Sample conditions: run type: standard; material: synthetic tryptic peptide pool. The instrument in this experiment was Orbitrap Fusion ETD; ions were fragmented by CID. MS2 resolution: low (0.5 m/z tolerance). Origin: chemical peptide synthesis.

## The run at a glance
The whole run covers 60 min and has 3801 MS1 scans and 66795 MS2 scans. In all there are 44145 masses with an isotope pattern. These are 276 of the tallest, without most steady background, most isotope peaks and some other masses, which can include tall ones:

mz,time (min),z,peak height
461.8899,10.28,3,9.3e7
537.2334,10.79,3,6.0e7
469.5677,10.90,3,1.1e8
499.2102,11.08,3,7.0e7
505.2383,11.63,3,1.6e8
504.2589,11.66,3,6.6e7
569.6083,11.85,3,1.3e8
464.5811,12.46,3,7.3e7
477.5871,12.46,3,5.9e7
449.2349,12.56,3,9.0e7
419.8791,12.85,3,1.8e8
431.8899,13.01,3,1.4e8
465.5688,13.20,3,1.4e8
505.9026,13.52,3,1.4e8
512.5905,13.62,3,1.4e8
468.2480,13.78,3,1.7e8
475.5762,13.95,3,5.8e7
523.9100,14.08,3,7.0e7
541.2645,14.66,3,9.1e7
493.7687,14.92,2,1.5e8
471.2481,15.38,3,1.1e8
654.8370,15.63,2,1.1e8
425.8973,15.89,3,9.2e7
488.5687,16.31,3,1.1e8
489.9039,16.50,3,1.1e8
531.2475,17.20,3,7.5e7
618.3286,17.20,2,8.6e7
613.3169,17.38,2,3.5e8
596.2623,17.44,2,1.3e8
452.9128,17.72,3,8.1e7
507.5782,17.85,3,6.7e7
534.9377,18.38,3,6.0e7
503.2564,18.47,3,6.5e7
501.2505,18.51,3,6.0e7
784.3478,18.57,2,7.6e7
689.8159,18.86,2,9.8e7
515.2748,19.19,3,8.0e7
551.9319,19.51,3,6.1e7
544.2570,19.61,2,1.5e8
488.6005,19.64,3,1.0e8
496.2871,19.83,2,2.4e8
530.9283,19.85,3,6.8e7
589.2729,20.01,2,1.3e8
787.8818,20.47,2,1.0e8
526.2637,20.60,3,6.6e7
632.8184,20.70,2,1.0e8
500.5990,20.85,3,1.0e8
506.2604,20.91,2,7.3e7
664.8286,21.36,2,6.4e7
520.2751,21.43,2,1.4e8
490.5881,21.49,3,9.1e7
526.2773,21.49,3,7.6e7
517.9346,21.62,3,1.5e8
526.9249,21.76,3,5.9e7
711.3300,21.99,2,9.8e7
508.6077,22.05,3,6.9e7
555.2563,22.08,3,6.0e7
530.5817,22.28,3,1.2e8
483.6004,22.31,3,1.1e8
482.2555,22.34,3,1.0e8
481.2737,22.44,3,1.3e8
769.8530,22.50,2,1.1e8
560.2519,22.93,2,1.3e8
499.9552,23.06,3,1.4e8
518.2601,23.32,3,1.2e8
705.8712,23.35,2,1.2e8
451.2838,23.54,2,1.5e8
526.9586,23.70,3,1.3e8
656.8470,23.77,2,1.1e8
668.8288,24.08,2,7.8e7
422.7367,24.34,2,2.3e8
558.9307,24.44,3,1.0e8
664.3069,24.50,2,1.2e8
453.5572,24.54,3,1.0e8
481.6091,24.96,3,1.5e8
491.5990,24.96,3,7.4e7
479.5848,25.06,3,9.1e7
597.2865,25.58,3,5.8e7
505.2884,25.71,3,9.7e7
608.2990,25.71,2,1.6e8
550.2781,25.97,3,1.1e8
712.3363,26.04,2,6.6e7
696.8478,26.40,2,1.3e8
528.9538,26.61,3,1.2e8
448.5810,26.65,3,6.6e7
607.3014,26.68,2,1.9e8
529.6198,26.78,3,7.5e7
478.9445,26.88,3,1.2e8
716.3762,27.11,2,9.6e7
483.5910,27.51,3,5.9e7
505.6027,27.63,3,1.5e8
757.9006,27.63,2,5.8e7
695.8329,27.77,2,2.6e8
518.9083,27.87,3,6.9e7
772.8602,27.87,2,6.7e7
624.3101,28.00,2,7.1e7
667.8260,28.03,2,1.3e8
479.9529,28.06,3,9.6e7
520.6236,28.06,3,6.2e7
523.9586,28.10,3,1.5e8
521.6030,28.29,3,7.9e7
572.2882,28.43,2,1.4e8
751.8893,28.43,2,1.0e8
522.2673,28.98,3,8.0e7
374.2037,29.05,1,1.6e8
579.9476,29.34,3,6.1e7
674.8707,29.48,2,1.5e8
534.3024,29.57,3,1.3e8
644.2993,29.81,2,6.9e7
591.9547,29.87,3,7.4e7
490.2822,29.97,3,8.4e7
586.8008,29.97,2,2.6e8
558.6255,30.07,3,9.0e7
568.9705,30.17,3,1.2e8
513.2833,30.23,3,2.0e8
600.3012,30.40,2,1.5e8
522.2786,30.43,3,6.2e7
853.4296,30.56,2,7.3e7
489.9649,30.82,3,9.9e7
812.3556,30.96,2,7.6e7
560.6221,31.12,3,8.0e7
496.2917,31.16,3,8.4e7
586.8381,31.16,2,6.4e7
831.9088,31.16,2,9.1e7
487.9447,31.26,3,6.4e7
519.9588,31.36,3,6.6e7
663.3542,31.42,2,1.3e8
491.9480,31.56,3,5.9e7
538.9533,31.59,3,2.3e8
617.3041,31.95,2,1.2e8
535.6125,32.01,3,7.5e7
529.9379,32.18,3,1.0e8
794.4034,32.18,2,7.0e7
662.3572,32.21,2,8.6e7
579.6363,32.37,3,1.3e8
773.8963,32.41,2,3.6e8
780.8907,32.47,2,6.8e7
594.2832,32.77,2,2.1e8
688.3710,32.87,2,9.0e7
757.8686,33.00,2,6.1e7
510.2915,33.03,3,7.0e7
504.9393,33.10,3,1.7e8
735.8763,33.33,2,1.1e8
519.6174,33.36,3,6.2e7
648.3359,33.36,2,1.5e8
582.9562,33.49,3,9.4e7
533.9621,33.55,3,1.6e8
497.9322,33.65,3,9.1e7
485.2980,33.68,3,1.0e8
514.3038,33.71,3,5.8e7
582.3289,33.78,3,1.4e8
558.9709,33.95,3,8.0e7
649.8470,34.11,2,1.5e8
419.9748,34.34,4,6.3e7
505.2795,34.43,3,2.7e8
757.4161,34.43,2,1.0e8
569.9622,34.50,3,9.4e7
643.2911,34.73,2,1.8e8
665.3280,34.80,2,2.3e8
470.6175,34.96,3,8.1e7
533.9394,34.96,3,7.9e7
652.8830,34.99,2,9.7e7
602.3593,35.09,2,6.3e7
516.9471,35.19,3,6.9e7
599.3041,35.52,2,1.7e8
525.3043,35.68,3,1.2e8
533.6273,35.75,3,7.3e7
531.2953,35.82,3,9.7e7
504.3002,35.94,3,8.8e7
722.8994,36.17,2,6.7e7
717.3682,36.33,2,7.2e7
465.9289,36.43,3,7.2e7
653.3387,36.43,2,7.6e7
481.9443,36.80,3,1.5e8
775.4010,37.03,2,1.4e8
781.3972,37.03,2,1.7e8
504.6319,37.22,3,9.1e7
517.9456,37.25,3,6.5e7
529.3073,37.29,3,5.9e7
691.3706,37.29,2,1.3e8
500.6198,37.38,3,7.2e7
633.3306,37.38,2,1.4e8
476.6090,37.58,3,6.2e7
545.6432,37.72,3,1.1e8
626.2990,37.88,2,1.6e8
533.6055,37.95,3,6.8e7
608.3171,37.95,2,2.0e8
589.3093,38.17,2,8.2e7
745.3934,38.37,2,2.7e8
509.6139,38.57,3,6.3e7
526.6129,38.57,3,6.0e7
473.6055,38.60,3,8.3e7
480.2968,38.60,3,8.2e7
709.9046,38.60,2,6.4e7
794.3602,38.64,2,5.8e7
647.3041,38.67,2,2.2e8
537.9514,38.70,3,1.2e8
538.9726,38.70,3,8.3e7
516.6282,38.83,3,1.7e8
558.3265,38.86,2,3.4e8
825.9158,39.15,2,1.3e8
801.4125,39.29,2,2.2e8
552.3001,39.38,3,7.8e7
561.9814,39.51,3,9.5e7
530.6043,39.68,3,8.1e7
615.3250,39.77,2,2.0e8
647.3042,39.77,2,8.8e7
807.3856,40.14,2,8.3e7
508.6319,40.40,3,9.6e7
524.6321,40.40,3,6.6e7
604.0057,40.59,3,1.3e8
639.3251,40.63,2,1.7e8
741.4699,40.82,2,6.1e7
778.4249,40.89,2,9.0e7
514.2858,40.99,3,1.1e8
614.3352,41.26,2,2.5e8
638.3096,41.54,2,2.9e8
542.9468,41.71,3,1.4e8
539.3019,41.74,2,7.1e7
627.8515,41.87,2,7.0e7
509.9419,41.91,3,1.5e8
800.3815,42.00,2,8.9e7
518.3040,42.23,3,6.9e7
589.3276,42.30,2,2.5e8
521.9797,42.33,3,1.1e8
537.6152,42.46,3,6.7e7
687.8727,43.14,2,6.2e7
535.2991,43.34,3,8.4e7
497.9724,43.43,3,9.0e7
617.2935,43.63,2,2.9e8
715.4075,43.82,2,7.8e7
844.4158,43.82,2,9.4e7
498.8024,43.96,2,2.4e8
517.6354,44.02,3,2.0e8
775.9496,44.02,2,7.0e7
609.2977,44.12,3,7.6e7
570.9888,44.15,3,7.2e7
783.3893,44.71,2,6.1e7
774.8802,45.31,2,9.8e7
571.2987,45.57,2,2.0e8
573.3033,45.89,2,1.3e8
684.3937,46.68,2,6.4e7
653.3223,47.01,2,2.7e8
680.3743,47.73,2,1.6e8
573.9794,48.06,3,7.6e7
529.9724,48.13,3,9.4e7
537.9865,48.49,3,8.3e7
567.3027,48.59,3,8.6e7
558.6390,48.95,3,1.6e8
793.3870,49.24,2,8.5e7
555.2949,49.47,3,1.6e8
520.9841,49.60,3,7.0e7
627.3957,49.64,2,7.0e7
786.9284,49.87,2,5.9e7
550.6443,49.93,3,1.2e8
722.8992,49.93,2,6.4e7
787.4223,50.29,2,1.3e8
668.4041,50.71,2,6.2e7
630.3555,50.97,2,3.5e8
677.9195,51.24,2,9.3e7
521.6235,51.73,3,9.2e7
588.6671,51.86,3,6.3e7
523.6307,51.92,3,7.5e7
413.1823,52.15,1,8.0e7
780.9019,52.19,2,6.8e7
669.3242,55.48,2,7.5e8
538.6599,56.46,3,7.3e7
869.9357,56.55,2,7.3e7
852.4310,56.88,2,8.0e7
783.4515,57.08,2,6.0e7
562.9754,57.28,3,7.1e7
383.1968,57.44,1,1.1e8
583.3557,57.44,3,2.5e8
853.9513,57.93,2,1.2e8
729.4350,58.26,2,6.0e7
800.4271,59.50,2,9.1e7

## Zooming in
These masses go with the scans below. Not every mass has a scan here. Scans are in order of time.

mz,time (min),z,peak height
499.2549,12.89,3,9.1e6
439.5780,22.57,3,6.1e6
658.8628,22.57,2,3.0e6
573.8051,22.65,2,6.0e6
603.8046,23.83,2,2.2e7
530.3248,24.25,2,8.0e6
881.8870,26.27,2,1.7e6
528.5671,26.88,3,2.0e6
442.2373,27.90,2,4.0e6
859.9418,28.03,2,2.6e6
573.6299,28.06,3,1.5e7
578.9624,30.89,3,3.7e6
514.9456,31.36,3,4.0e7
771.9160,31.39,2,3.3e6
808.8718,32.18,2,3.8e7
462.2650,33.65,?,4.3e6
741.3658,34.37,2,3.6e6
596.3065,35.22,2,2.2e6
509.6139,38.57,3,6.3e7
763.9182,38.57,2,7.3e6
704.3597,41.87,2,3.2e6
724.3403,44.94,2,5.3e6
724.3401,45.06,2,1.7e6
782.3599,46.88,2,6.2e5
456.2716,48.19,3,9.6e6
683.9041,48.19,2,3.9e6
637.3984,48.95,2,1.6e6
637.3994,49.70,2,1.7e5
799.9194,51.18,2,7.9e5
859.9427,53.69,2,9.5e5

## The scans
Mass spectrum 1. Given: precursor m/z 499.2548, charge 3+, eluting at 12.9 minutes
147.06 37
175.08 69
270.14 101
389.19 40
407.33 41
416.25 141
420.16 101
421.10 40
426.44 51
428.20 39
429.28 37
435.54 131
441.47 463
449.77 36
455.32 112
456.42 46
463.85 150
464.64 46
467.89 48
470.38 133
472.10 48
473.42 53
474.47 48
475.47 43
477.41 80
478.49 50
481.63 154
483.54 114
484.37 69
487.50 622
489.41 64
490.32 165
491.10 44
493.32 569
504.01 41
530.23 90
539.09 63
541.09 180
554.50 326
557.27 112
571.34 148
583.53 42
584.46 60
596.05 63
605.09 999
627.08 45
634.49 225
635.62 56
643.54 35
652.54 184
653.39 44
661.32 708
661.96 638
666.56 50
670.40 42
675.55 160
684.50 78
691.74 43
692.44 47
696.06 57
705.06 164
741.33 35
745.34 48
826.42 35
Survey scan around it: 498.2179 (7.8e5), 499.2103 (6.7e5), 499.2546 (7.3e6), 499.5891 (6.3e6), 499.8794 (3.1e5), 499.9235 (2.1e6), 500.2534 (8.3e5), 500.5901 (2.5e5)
Match: SSLTTHQAIHSGEK
Assignment confidence: 99%
Close rivals: nothing close
Peak assignments: 420.16: y4 | 557.27: y5 | 670.40: y6 | 741.33: y7 | 554.50: y10^2 | 605.09: y11^2 | 661.32: y12^2 | 441.47: y12^3 | 705.06: y13^2 | 175.08: b2 | 389.19: b4 | 490.32: b5 | 826.42: b8 | 675.55: b13^2 | 270.14: b3-H2O | 435.54: y8^2 or y12-H2O^3 | 470.38: b9^2 or y13^3 | 530.23: b10-NH3^2 or b10-H2O^2 | 652.54: y12-H2O^2 or y6-H2O | 493.32: precursor-H2O^3 | 421.10: y4 isotope

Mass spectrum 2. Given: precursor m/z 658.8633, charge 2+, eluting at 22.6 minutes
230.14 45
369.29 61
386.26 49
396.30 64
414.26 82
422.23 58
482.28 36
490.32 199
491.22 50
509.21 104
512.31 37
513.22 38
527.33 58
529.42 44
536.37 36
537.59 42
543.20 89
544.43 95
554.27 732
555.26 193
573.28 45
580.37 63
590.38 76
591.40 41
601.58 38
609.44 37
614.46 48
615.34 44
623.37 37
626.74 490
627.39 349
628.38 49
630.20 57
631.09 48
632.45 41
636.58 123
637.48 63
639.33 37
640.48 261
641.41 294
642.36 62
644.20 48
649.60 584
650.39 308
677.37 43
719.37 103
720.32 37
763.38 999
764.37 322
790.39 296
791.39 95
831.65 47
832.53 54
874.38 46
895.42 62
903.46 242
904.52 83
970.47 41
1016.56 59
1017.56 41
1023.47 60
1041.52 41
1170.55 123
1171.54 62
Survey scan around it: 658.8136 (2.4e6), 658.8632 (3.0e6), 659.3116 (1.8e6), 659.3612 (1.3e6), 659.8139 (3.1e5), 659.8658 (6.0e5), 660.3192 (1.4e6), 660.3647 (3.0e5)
Match: TGAALLAESRAEK
Assignment confidence: 99%
Close rivals: nothing close
Peak assignments: 590.38: y5 | 719.37: y6 | 790.39: y7 | 903.46: y8 | 1016.56: y9 | 544.43: y10^2 | 230.14: b3 | 414.26: b5 | 527.33: b6 | 970.47: b10 | 1041.52: b11 | 1170.55: b12 | 573.28: y5-NH3 | 396.30: b5-H2O | 580.37: b7-H2O | 1023.47: b11-H2O | 386.26: a5 | 509.21: b6-H2O or y9^2 | 649.60: precursor-H2O^2 | 720.32: y6 isotope | 791.39: y7 isotope | 904.52: y8 isotope | 1017.56: y9 isotope | 1171.54: b12 isotope

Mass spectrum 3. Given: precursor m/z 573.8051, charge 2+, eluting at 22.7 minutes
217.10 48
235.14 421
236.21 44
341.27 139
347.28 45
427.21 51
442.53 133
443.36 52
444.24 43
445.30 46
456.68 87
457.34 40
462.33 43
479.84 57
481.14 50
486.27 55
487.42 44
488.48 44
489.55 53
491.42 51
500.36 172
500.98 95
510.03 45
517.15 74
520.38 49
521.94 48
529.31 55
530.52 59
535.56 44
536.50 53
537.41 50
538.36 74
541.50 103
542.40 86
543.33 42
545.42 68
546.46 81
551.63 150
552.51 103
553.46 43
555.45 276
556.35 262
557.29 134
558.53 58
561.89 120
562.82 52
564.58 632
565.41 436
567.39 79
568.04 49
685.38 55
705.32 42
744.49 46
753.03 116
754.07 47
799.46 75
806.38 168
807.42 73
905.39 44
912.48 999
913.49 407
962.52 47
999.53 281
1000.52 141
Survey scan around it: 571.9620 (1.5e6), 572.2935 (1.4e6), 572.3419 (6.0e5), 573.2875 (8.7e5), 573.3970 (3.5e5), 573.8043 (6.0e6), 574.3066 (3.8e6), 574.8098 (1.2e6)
Match: KLVTDQNISE
Assignment confidence: 99%
Close rivals: nothing close
Peak assignments: 235.14: y2 | 462.33: y4 | 705.32: y6 | 806.38: y7 | 905.39: y8 | 341.27: b3 | 685.38: b6 | 799.46: b7 | 912.48: b8 | 999.53: b9 | 500.36: b9^2 | 217.10: y2-H2O | 445.30: y4-NH3 | 529.31: a5 | 564.58: precursor-H2O^2 | 807.42: y7 isotope | 913.49: b8 isotope

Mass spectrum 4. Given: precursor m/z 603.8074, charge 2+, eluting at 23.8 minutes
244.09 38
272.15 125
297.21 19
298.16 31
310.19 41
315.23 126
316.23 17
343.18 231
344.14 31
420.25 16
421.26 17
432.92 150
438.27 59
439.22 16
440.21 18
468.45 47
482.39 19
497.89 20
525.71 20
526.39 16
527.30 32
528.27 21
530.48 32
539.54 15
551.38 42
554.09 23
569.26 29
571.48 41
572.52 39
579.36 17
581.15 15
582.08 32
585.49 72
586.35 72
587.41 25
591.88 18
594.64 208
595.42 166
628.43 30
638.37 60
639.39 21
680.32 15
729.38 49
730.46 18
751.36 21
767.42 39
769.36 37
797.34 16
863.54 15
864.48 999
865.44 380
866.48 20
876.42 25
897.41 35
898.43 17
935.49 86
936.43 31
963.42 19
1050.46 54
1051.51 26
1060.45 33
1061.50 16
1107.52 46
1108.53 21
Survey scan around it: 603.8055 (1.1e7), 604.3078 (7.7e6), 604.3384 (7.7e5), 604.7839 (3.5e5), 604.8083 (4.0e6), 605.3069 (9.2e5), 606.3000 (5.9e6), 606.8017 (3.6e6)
Match: VGDAPESIQYK
Assignment confidence: 99%
Close rivals: nothing close
Peak assignments: 310.19: y2 | 438.27: y3 | 551.38: y4 | 767.42: y6 | 864.48: y7 | 432.92: y7^2 | 935.49: y8 | 468.45: y8^2 | 1050.46: y9 | 1107.52: y10 | 272.15: b3 | 343.18: b4 | 440.21: b5 | 569.26: b6 | 769.36: b8 | 897.41: b9 | 1060.45: b10 | 751.36: b8-H2O | 244.09: a3 | 315.23: a4 | 594.64: precursor-H2O^2 | 439.22: y3 isotope | 865.44: y7 isotope | 898.43: b9 isotope | 936.43: y8 isotope | 1051.51: y9 isotope | 1061.50: b10 isotope | 1108.53: y10 isotope

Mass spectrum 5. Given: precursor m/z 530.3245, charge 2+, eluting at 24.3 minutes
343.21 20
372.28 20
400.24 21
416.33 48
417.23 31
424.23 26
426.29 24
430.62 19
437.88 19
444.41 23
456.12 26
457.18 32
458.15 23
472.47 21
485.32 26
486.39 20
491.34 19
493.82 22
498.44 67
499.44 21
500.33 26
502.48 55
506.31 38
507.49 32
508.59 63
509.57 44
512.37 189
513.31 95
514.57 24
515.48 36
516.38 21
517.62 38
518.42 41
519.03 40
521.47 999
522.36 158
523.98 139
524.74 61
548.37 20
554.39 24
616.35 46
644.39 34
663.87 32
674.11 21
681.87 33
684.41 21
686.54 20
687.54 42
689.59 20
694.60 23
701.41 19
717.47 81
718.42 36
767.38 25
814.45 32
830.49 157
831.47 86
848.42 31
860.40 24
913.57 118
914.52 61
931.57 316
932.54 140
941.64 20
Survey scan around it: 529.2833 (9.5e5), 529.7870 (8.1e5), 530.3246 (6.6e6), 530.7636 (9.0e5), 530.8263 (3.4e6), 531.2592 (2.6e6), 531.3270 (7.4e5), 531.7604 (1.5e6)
Match: KTLTAEGLVK
Assignment confidence: 99%
Close rivals: nothing close
Peak assignments: 717.47: y7 | 830.49: y8 | 931.57: y9 | 444.41: b4 | 515.48: b5 | 644.39: b6 | 701.41: b7 | 814.45: b8 | 913.57: b9 | 426.29: b4-H2O | 684.41: b7-NH3 | 521.47: precursor-H2O^2 | 718.42: y7 isotope | 831.47: y8 isotope | 932.54: y9 isotope

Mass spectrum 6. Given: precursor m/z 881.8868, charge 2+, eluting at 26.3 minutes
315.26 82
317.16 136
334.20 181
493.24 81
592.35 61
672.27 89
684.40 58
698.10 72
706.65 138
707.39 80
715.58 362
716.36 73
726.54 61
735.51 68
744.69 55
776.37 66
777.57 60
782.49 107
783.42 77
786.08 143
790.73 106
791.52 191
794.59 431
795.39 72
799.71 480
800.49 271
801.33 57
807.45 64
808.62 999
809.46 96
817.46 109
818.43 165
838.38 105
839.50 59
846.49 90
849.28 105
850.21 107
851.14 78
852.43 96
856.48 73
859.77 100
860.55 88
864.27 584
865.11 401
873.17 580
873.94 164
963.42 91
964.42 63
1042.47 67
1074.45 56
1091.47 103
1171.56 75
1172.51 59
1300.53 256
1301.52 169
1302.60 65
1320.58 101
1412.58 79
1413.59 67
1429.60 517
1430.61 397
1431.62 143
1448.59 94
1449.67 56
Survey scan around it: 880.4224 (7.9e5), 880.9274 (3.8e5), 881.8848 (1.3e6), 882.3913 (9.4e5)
Match: WQQTQQNKEEEWE
Assignment confidence: 99%
Close rivals: nothing close
Peak assignments: 334.20: y2 | 592.35: y4 | 849.28: y6 | 963.42: y7 | 1091.47: y8 | 1320.58: y10 | 1448.59: y11 | 315.26: b2 | 672.27: b5 | 1042.47: b8 | 1171.56: b9 | 1300.53: b10 | 1429.60: b11 | 715.58: b11^2 | 808.62: b12^2 | 1074.45: y8-NH3 | 1412.58: b11-NH3 | 873.17: precursor-H2O^2 | 964.42: y7 isotope | 1172.51: b9 isotope | 1301.52: b10 isotope | 1413.59: b11-NH3 isotope | 1430.61: b11 isotope | 1449.67: y11 isotope

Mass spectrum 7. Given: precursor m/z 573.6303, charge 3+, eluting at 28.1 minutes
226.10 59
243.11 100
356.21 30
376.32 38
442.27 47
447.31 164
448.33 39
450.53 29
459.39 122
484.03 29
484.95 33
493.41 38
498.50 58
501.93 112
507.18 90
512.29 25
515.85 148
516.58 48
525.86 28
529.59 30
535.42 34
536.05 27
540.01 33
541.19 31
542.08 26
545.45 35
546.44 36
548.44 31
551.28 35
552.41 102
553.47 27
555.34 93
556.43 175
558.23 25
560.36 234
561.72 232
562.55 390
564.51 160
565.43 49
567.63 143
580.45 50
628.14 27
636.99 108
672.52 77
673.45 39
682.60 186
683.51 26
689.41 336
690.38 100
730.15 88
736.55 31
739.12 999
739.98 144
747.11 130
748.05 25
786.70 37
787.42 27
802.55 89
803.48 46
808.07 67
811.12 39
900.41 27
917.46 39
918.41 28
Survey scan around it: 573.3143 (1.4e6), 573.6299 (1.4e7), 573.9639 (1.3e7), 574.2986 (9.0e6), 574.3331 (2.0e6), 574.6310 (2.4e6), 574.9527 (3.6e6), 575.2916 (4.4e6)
Match: NQLREM[Oxidation]ELELAQTK
Assignment confidence: 99%
Close rivals: nothing close
Peak assignments: 376.32: y3 | 447.31: y4 | 560.36: y5 | 689.41: y6 | 802.55: y7 | 682.60: y11^2 | 739.12: y12^2 | 243.11: b2 | 356.21: b3 | 512.29: b4 | 917.46: b7 | 459.39: b7^2 | 515.85: b8^2 | 580.45: b9^2 | 636.99: b10^2 | 736.55: b12^2 | 730.15: y12-H2O^2 | 226.10: b2-NH3 | 900.41: b7-NH3 | 567.63: precursor-H2O^3 | 448.33: y4 isotope | 690.38: y6 isotope | 803.48: y7 isotope | 918.41: b7 isotope

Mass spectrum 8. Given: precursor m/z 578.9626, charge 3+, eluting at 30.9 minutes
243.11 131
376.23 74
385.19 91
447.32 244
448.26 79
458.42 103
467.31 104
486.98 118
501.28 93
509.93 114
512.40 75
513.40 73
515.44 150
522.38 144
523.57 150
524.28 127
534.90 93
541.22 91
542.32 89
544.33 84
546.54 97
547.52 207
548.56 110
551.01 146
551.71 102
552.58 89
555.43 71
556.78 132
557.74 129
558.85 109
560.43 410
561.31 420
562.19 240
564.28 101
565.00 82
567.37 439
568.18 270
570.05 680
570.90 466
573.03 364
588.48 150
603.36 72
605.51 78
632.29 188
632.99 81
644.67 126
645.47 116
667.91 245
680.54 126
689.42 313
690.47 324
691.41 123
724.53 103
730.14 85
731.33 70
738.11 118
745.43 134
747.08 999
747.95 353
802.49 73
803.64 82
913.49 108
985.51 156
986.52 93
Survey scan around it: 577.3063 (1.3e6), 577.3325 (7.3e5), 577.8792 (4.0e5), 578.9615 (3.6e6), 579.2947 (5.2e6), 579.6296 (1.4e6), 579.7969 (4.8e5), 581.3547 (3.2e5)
Compared with scan 7, the neutral mass is about 16.00 Da heavier. The peaks in common include scan 7's b2, b4, y3, y4, y5, y6 and y7. Shifted by that mass, divided by the ion's charge: scan 7's b7^2 to 467.31, b9^2 to 588.48, y11^2 to 690.47, y12^2 to 747.08.
Match: NQLREM[Dioxidation]ELELAQTK
Assignment confidence: 90%
Close rivals: nothing close
Peak assignments: 376.23: y3 | 447.32: y4 | 560.43: y5 | 689.42: y6 | 802.49: y7 | 690.47: y11^2 | 747.08: y12^2 | 541.22: y13^3 | 243.11: b2 | 512.40: b4 | 467.31: b7^2 | 588.48: b9^2 | 680.54: b11^2 | 603.36: y10-H2O^2 | 573.03: precursor-H2O^3 | 448.26: y4 isotope

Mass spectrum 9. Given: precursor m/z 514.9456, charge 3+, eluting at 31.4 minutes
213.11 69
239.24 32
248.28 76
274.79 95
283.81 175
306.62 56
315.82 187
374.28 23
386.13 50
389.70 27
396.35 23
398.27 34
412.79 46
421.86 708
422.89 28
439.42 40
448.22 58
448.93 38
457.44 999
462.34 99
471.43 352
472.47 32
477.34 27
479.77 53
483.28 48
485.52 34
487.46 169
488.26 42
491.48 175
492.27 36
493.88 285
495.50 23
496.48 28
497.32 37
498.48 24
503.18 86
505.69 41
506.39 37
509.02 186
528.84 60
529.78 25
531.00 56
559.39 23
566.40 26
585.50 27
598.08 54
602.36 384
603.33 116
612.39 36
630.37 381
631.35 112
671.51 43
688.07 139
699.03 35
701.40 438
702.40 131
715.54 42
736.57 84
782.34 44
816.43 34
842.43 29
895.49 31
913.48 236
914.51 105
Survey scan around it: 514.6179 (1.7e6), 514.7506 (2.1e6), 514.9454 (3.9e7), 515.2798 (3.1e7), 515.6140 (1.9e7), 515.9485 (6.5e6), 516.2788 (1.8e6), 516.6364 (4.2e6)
Match: APKVSM[Oxidation]PDVDLNLK
Assignment confidence: 99%
Close rivals: nothing close
Peak assignments: 374.28: y3 | 487.46: y4 | 602.36: y5 | 701.40: y6 | 816.43: y7 | 913.48: y8 | 457.44: y8^2 | 688.07: y12^2 | 736.57: y13^2 | 491.48: y13^3 | 396.35: b4 | 483.28: b5 | 630.37: b6 | 315.82: b6^2 | 842.43: b8 | 421.86: b8^2 | 471.43: b9^2 | 528.84: b10^2 | 699.03: b13^2 | 462.34: b9-H2O^2 | 509.02: precursor-H2O^3 | 488.26: y4 isotope | 603.33: y5 isotope | 631.35: b6 isotope | 702.40: y6 isotope | 914.51: y8 isotope

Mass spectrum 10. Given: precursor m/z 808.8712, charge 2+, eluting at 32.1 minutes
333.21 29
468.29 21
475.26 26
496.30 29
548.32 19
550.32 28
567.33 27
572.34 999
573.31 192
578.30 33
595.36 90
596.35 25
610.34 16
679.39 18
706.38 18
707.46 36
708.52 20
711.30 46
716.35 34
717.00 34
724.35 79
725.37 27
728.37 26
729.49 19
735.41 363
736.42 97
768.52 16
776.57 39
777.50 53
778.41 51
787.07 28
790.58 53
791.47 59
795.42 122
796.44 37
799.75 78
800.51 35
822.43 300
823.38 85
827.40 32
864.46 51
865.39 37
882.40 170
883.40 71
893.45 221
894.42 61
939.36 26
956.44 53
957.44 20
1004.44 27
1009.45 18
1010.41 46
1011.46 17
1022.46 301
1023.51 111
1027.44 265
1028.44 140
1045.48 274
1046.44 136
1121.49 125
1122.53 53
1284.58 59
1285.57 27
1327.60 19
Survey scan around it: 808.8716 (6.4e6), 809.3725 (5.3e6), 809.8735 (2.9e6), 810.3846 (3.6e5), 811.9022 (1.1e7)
Match: GQFYVEASYPGQDR
Assignment confidence: 99%
Close rivals: nothing close
Peak assignments: 475.26: y4 | 572.34: y5 | 735.41: y6 | 822.43: y7 | 893.45: y8 | 1022.46: y9 | 1121.49: y10 | 1284.58: y11 | 716.35: y12^2 | 333.21: b3 | 496.30: b4 | 595.36: b5 | 724.35: b6 | 795.42: b7 | 882.40: b8 | 1045.48: b9 | 1327.60: b12 | 1004.44: y9-H2O | 578.30: b5-NH3 | 706.38: b6-H2O | 777.50: b7-H2O | 864.46: b8-H2O | 1027.44: b9-H2O | 468.29: a4 | 567.33: a5 | 573.31: y5 isotope | 596.35: b5 isotope | 725.37: b6 isotope | 736.42: y6 isotope | 796.44: b7 isotope | 823.38: y7 isotope | 883.40: b8 isotope | 894.42: y8 isotope | 1023.51: y9 isotope | 1046.44: b9 isotope | 1122.53: y10 isotope | 1285.57: y11 isotope

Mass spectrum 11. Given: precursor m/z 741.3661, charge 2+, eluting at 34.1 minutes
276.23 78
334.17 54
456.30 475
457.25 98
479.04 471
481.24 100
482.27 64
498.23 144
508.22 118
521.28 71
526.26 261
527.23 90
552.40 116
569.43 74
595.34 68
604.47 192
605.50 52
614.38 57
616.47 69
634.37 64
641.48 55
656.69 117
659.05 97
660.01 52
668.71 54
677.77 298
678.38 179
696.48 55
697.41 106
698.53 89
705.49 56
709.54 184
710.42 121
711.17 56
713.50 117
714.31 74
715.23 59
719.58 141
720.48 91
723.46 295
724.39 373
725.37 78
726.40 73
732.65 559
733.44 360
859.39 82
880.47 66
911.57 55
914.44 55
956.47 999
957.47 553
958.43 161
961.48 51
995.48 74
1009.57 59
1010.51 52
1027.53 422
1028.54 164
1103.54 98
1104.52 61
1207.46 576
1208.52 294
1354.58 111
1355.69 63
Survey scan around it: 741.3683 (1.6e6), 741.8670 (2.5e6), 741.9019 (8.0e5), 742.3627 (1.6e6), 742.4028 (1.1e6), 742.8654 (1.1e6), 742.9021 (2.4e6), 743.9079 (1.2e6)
Match: YSGAFPPQLRAQM[Oxidation]
Assignment confidence: 99%
Close rivals: nothing close
Peak assignments: 521.28: y4 | 634.37: y5 | 859.39: y7 | 956.47: y8 | 479.04: y8^2 | 1103.54: y9 | 552.40: y9^2 | 526.26: b5 | 961.48: b9 | 659.05: b12^2 | 276.23: y2-H2O | 508.22: b5-H2O | 498.23: a5 | 732.65: precursor-H2O^2 | 527.23: b5 isotope | 957.47: y8 isotope | 1104.52: y9 isotope

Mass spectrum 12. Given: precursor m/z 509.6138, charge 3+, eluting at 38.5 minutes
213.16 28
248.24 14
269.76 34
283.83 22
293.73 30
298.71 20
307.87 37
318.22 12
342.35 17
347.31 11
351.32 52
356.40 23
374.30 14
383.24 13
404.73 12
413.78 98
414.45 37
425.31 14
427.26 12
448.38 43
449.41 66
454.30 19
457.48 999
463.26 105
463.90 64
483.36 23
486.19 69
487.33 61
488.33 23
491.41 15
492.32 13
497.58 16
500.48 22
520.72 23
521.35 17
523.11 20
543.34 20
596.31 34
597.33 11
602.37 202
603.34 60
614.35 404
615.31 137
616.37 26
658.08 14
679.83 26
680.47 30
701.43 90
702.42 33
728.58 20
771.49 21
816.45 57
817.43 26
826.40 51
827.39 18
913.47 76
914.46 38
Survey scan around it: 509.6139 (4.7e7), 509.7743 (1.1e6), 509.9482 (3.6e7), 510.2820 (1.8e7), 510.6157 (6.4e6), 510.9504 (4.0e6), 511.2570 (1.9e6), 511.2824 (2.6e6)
Compared with scan 9, the neutral mass is about 16.00 Da lighter. Recurring here: scan 9's b5, y5, y6, y7, y8 and y8^2. Shifted by that mass, divided by the ion's charge: that scan's b6 to 614.35, b8 to 826.40, b8^2 to 413.78, b9^2 to 463.26, b10^2 to 520.72.
Match: APKVSMPDVDLNLK
Assignment confidence: 99%
Close rivals: nothing close
Peak assignments: 602.37: y5 | 701.43: y6 | 351.32: y6^2 | 816.45: y7 | 913.47: y8 | 457.48: y8^2 | 679.83: y12^2 | 728.58: y13^2 | 483.36: b5 | 614.35: b6 | 826.40: b8 | 413.78: b8^2 | 463.26: b9^2 | 520.72: b10^2 | 596.31: b6-H2O | 597.33: b6-H2O isotope | 603.34: y5 isotope | 615.31: b6 isotope | 702.42: y6 isotope | 817.43: y7 isotope | 827.39: b8 isotope | 914.46: y8 isotope

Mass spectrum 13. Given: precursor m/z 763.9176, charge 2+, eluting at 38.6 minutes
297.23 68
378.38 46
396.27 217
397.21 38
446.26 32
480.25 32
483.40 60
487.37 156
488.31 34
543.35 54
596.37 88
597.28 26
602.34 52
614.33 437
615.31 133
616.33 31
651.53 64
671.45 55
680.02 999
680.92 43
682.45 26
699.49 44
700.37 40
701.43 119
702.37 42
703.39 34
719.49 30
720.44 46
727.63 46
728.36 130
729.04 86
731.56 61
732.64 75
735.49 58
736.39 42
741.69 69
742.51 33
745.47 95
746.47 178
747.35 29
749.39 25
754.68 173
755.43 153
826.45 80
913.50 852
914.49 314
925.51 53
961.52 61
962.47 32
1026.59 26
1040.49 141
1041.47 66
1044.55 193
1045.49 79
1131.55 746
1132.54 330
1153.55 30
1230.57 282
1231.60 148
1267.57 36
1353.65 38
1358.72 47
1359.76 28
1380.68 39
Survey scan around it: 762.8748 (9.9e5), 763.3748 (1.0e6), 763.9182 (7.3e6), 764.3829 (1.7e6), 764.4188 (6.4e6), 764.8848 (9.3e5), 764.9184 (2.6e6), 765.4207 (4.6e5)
The same neutral mass as scan 12, in a different charge state and at about the same time. Recurring here: scan 12's b5, b6, b8, y5, y6, y8, y12^2 and y13^2.
Match: APKVSMPDVDLNLK
Assignment confidence: 99%
Close rivals: nothing close
Peak assignments: 487.37: y4 | 602.34: y5 | 701.43: y6 | 913.50: y8 | 1044.55: y9 | 1131.55: y10 | 1230.57: y11 | 1358.72: y12 | 680.02: y12^2 | 728.36: y13^2 | 297.23: b3 | 396.27: b4 | 483.40: b5 | 614.33: b6 | 826.45: b8 | 925.51: b9 | 1040.49: b10 | 1153.55: b11 | 1267.57: b12 | 1380.68: b13 | 1026.59: y9-H2O | 378.38: b4-H2O | 596.37: b6-H2O | 754.68: precursor-H2O^2 | 397.21: b4 isotope | 488.31: y4 isotope | 615.31: b6 isotope | 702.37: y6 isotope | 914.49: y8 isotope | 1041.47: b10 isotope | 1045.49: y9 isotope | 1132.54: y10 isotope | 1231.60: y11 isotope | 1359.76: y12 isotope

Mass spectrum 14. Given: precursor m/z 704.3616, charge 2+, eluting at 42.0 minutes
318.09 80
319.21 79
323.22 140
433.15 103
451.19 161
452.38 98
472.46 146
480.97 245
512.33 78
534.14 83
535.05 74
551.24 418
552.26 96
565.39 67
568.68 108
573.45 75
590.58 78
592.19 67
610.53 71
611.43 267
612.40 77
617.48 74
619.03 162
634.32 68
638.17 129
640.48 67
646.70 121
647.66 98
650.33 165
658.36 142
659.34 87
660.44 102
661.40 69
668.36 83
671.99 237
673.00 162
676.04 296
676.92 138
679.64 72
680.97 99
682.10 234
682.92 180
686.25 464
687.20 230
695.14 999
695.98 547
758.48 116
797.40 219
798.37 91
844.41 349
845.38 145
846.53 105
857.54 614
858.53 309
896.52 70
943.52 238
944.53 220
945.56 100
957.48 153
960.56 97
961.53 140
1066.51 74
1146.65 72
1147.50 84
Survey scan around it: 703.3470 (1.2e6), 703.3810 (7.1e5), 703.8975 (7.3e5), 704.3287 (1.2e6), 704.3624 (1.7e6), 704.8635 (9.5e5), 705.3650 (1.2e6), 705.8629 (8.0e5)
Match: RLEIVFVSSDQD
Assignment confidence: 99%
Close rivals: nothing close
Peak assignments: 551.24: y5 | 650.33: y6 | 797.40: y7 | 896.52: y8 | 512.33: b4 | 611.43: b5 | 758.48: b6 | 857.54: b7 | 1146.65: b10 | 695.14: precursor-H2O^2 | 552.26: y5 isotope | 612.40: b5 isotope | 798.37: y7 isotope | 858.53: b7 isotope

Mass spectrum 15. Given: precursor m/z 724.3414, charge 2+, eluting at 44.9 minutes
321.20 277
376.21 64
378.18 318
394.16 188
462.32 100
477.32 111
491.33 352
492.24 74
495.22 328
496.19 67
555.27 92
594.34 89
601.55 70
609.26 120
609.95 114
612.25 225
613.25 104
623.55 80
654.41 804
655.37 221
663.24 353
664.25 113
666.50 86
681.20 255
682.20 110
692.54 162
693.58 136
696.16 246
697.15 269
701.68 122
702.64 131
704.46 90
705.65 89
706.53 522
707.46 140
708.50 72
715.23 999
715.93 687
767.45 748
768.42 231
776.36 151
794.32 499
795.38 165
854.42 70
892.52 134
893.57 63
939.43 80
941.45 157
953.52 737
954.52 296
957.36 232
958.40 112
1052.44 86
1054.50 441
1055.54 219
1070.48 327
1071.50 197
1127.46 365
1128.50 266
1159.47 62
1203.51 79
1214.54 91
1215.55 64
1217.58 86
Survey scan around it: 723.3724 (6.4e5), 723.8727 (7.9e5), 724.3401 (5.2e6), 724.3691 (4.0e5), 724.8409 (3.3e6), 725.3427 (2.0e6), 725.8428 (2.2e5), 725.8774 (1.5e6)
Match: DDYTWLYIGSSK
Assignment confidence: 99%
Close rivals: nothing close
Peak assignments: 321.20: y3 | 378.18: y4 | 491.33: y5 | 654.41: y6 | 767.45: y7 | 953.52: y8 | 1054.50: y9 | 1217.58: y10 | 609.26: y10^2 | 394.16: b3 | 495.22: b4 | 681.20: b5 | 794.32: b6 | 957.36: b7 | 1070.48: b8 | 1127.46: b9 | 1214.54: b10 | 376.21: b3-H2O | 663.24: b5-H2O | 776.36: b6-H2O | 939.43: b7-H2O | 1052.44: b8-H2O | 715.23: precursor-H2O^2 | 492.24: y5 isotope | 496.19: b4 isotope | 655.37: y6 isotope | 664.25: b5-H2O isotope | 682.20: b5 isotope | 768.42: y7 isotope | 795.38: b6 isotope | 954.52: y8 isotope | 958.40: b7 isotope | 1055.54: y9 isotope | 1071.50: b8 isotope | 1128.50: b9 isotope | 1215.55: b10 isotope

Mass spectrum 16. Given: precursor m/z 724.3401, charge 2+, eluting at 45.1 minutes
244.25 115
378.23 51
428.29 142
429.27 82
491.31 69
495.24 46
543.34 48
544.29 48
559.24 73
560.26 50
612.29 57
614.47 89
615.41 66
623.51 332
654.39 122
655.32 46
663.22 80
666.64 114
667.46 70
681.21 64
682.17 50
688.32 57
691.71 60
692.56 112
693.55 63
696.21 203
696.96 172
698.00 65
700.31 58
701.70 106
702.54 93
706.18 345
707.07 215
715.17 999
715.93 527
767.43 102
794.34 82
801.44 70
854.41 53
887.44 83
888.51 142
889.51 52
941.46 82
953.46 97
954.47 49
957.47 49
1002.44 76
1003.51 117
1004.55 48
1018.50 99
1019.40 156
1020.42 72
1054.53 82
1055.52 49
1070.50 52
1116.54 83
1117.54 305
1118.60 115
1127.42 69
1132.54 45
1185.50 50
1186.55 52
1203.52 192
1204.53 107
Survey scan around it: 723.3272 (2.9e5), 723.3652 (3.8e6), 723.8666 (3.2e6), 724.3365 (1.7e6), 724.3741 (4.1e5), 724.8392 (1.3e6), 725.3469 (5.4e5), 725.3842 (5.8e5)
Same precursor as scan 15 and at about the same time. The peaks in common include scan 15's b8, b9, y4, y5, y6, y7, y8 and y9.
Match: DDYTWLYIGSSK
Assignment confidence: 99%
Close rivals: nothing close
Peak assignments: 378.23: y4 | 491.31: y5 | 654.39: y6 | 767.43: y7 | 953.46: y8 | 1054.53: y9 | 495.24: b4 | 681.21: b5 | 794.34: b6 | 957.47: b7 | 1070.50: b8 | 1127.42: b9 | 663.22: b5-H2O | 1186.55: a10 | 715.17: precursor-H2O^2 | 655.32: y6 isotope | 954.47: y8 isotope | 1055.52: y9 isotope

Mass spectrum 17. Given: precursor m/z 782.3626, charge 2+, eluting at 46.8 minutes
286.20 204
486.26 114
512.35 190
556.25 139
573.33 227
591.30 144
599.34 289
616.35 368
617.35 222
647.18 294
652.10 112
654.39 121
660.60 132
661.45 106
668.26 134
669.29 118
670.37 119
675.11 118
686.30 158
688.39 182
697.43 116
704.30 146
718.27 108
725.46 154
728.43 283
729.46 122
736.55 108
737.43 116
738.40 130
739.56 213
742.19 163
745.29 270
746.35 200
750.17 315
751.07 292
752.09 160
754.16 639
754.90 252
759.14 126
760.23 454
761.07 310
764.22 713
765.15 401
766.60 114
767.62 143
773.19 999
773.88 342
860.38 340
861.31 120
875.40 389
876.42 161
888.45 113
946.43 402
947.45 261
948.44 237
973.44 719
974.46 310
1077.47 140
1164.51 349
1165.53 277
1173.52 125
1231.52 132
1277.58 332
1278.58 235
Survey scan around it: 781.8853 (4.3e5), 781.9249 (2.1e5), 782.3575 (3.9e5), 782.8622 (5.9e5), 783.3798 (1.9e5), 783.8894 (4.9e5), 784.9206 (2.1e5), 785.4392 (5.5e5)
Match: GWM[Oxidation]SILDEPGEWK
Assignment confidence: 99%
Close rivals: nothing close
Peak assignments: 616.35: y5 | 745.29: y6 | 860.38: y7 | 973.44: y8 | 1173.52: y10 | 754.16: y12^2 | 591.30: b5 | 704.30: b6 | 1231.52: b11 | 573.33: b5-H2O | 686.30: b6-H2O | 773.19: precursor-H2O^2 | 861.31: y7 isotope | 974.46: y8 isotope

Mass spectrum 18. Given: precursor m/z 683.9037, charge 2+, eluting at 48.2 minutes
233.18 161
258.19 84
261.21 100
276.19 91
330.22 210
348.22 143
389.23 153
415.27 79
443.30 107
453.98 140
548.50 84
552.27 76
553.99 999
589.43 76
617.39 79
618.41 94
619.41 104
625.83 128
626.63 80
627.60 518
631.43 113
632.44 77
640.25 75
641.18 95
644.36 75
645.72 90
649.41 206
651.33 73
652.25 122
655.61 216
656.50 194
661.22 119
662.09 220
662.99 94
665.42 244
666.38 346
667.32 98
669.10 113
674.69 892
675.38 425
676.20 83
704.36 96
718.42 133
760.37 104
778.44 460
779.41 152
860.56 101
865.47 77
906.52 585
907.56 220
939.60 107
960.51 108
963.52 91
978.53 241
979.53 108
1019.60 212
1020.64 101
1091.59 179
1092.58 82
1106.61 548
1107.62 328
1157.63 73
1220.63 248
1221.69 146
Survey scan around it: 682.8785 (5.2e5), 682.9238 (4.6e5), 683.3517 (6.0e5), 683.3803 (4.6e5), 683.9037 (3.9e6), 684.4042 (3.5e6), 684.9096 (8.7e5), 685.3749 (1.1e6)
Match: LFSIKEFILEK
Assignment confidence: 99%
Close rivals: nothing close
Peak assignments: 276.19: y2 | 389.23: y3 | 649.41: y5 | 778.44: y6 | 906.52: y7 | 453.98: y7^2 | 1019.60: y8 | 1106.61: y9 | 553.99: y9^2 | 627.60: y10^2 | 261.21: b2 | 348.22: b3 | 589.43: b5 | 718.42: b6 | 865.47: b7 | 978.53: b8 | 1091.59: b9 | 1220.63: b10 | 760.37: y6-H2O | 330.22: b3-H2O | 443.30: b4-H2O | 960.51: b8-H2O | 233.18: a2 | 674.69: precursor-H2O^2 | 779.41: y6 isotope | 907.56: y7 isotope | 979.53: b8 isotope | 1020.64: y8 isotope | 1092.58: b9 isotope | 1107.62: y9 isotope | 1221.69: b10 isotope

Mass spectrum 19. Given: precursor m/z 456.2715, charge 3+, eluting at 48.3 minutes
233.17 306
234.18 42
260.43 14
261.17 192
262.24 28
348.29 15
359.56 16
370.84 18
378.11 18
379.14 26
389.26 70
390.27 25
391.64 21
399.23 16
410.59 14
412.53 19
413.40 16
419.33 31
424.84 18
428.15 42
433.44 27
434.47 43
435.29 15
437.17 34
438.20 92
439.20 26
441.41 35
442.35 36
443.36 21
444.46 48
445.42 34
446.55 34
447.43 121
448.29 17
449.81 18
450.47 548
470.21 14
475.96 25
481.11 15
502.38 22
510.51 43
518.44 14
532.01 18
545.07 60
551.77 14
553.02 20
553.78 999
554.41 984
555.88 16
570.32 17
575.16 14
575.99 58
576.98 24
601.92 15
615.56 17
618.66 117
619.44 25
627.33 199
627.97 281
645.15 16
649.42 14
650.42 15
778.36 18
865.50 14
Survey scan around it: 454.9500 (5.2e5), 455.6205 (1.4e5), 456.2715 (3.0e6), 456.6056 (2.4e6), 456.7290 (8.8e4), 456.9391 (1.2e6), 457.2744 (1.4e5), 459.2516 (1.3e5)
The same neutral mass as scan 18, at another charge and at about the same time. Recurring here: scan 18's b2, y3, y9^2 and y10^2.
Match: LFSIKEFILEK
Assignment confidence: 98%
Close rivals: nothing close
Peak assignments: 389.26: y3 | 502.38: y4 | 510.51: y8^2 | 553.78: y9^2 | 627.33: y10^2 | 261.17: b2 | 233.17: a2 | 618.66: y10-H2O^2 or y10-NH3^2 | 450.47: precursor-H2O^3 | 390.27: y3 isotope

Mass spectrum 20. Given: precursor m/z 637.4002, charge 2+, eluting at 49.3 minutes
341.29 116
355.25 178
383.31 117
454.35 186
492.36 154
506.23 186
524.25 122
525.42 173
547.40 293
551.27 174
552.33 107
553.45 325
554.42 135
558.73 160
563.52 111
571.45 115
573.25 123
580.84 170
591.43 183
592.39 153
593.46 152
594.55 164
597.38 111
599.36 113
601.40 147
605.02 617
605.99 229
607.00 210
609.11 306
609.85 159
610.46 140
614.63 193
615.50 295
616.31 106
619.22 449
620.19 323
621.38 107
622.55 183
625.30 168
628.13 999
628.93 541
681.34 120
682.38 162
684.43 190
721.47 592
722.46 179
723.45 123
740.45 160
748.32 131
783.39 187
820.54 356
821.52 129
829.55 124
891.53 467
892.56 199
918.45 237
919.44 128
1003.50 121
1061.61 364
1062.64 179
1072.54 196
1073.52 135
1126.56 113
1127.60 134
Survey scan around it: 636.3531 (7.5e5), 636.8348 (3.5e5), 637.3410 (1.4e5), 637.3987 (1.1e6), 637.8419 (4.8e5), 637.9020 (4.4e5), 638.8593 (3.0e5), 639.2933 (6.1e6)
Match: LVGLAVGLYAGIK
Assignment confidence: 99%
Close rivals: nothing close
Peak assignments: 551.27: y5 | 721.47: y7 | 820.54: y8 | 891.53: y9 | 1061.61: y11 | 383.31: b4 | 454.35: b5 | 553.45: b6 | 610.46: b7 | 355.25: a4 | 628.13: precursor-H2O^2 | 554.42: b6 isotope | 722.46: y7 isotope | 821.52: y8 isotope | 892.56: y9 isotope | 1062.64: y11 isotope

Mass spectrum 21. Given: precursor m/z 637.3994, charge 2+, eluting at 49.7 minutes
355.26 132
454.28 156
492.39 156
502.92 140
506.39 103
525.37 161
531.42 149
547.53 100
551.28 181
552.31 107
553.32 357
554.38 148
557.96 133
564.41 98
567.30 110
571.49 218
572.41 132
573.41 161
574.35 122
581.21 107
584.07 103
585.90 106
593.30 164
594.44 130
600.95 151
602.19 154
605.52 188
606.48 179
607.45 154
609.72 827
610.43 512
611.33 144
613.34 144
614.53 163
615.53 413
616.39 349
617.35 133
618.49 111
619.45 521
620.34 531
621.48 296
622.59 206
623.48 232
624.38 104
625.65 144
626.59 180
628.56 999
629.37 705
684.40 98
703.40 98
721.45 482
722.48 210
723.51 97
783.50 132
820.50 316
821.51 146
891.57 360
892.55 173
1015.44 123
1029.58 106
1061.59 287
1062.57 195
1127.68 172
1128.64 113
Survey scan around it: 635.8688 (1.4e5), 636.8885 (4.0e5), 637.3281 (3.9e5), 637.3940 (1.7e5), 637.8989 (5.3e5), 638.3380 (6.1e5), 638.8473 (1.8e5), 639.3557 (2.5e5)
The same precursor as scan 20 and at about the same time. The peaks in common include that scan's b5, b6, b7, y5, y7, y8, y9 and y11.
Match: LVGLAVGLYAGIK
Assignment confidence: 99%
Close rivals: nothing close
Peak assignments: 551.28: y5 | 721.45: y7 | 820.50: y8 | 891.57: y9 | 502.92: y10^2 | 1061.59: y11 | 531.42: y11^2 | 454.28: b5 | 553.32: b6 | 610.43: b7 | 1127.68: b12 | 355.26: a4 | 628.56: precursor-H2O^2 | 554.38: b6 isotope | 611.33: b7 isotope | 722.48: y7 isotope | 821.51: y8 isotope | 892.55: y9 isotope | 1062.57: y11 isotope | 1128.64: b12 isotope

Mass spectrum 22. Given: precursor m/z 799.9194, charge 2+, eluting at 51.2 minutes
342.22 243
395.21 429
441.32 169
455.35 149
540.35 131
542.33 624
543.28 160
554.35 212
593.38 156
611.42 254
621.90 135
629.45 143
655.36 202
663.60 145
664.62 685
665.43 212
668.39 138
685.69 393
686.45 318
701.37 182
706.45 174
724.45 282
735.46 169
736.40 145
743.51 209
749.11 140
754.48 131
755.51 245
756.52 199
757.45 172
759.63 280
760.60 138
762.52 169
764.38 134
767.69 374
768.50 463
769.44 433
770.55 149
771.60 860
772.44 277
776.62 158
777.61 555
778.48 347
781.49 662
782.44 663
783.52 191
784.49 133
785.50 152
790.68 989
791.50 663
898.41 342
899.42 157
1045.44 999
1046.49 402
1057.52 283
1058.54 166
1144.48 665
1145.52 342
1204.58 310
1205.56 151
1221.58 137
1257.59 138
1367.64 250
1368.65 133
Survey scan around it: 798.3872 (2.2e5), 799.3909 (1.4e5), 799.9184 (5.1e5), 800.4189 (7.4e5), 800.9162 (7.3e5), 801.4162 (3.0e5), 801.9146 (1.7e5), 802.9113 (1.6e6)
Match: LDLLVM[Oxidation]ENLFYGR
Assignment confidence: 99%
Close rivals: nothing close
Peak assignments: 395.21: y3 | 542.33: y4 | 655.36: y5 | 898.41: y7 | 1045.44: y8 | 1144.48: y9 | 1257.59: y10 | 629.45: y10^2 | 685.69: y11^2 | 743.51: y12^2 | 342.22: b3 | 455.35: b4 | 554.35: b5 | 701.37: b6 | 1057.52: b9 | 1204.58: b10 | 1367.64: b11 | 790.68: precursor-H2O^2 | 543.28: y4 isotope | 899.42: y7 isotope | 1046.49: y8 isotope | 1058.54: b9 isotope | 1145.52: y9 isotope | 1205.56: b10 isotope | 1368.65: b11 isotope

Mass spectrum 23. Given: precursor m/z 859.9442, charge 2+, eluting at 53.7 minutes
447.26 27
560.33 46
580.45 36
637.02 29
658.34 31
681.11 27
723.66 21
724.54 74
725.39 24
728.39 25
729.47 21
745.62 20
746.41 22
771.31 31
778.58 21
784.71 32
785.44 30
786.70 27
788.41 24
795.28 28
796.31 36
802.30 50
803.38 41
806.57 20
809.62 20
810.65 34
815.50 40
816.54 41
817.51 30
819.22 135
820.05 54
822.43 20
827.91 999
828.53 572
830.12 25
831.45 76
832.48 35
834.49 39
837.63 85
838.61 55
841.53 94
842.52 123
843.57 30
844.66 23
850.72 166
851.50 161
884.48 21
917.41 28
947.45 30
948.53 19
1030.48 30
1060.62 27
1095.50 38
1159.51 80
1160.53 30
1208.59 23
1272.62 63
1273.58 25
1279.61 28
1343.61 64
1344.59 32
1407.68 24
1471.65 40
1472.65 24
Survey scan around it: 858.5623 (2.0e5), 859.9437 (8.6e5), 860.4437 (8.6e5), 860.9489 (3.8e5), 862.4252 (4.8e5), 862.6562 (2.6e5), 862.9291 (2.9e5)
Same neutral mass as scan 7, at another charge, but 26 min later. Recurring here: that scan's b7, y4 and y5.
Match: NQLREM[Oxidation]ELELAQTK
Assignment confidence: 99%
Close rivals: nothing close
Peak assignments: 447.26: y4 | 560.33: y5 | 788.41: b6 | 917.41: b7 | 1030.48: b8 | 1159.51: b9 | 1272.62: b10 | 1343.61: b11 | 1471.65: b12 | 785.44: y7-NH3 | 771.31: b6-NH3 | 850.72: precursor-H2O^2 | 1160.53: b9 isotope | 1273.58: b10 isotope | 1344.59: b11 isotope | 1472.65: b12 isotope

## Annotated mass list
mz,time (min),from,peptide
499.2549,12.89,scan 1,SSLTTHQAIHSGEK
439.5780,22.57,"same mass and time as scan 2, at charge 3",TGAALLAESRAEK
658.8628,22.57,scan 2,TGAALLAESRAEK
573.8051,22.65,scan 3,KLVTDQNISE
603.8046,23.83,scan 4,VGDAPESIQYK
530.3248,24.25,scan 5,KTLTAEGLVK
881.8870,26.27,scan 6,WQQTQQNKEEEWE
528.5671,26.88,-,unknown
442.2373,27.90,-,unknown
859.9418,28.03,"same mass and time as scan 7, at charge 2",NQLREM[Oxidation]ELELAQTK
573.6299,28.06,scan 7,NQLREM[Oxidation]ELELAQTK
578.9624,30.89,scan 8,NQLREM[Dioxidation]ELELAQTK
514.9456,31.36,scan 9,APKVSM[Oxidation]PDVDLNLK
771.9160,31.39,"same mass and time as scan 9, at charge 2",APKVSM[Oxidation]PDVDLNLK
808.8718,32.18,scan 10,GQFYVEASYPGQDR
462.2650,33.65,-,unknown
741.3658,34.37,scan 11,YSGAFPPQLRAQM[Oxidation]
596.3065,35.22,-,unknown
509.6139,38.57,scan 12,APKVSMPDVDLNLK
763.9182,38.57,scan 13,APKVSMPDVDLNLK
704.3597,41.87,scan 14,RLEIVFVSSDQD
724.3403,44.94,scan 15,DDYTWLYIGSSK
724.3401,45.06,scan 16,DDYTWLYIGSSK
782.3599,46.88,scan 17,GWM[Oxidation]SILDEPGEWK
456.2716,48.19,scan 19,LFSIKEFILEK
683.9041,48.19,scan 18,LFSIKEFILEK
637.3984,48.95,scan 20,LVGLAVGLYAGIK
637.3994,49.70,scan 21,LVGLAVGLYAGIK
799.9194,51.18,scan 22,LDLLVM[Oxidation]ENLFYGR
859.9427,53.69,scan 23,NQLREM[Oxidation]ELELAQTK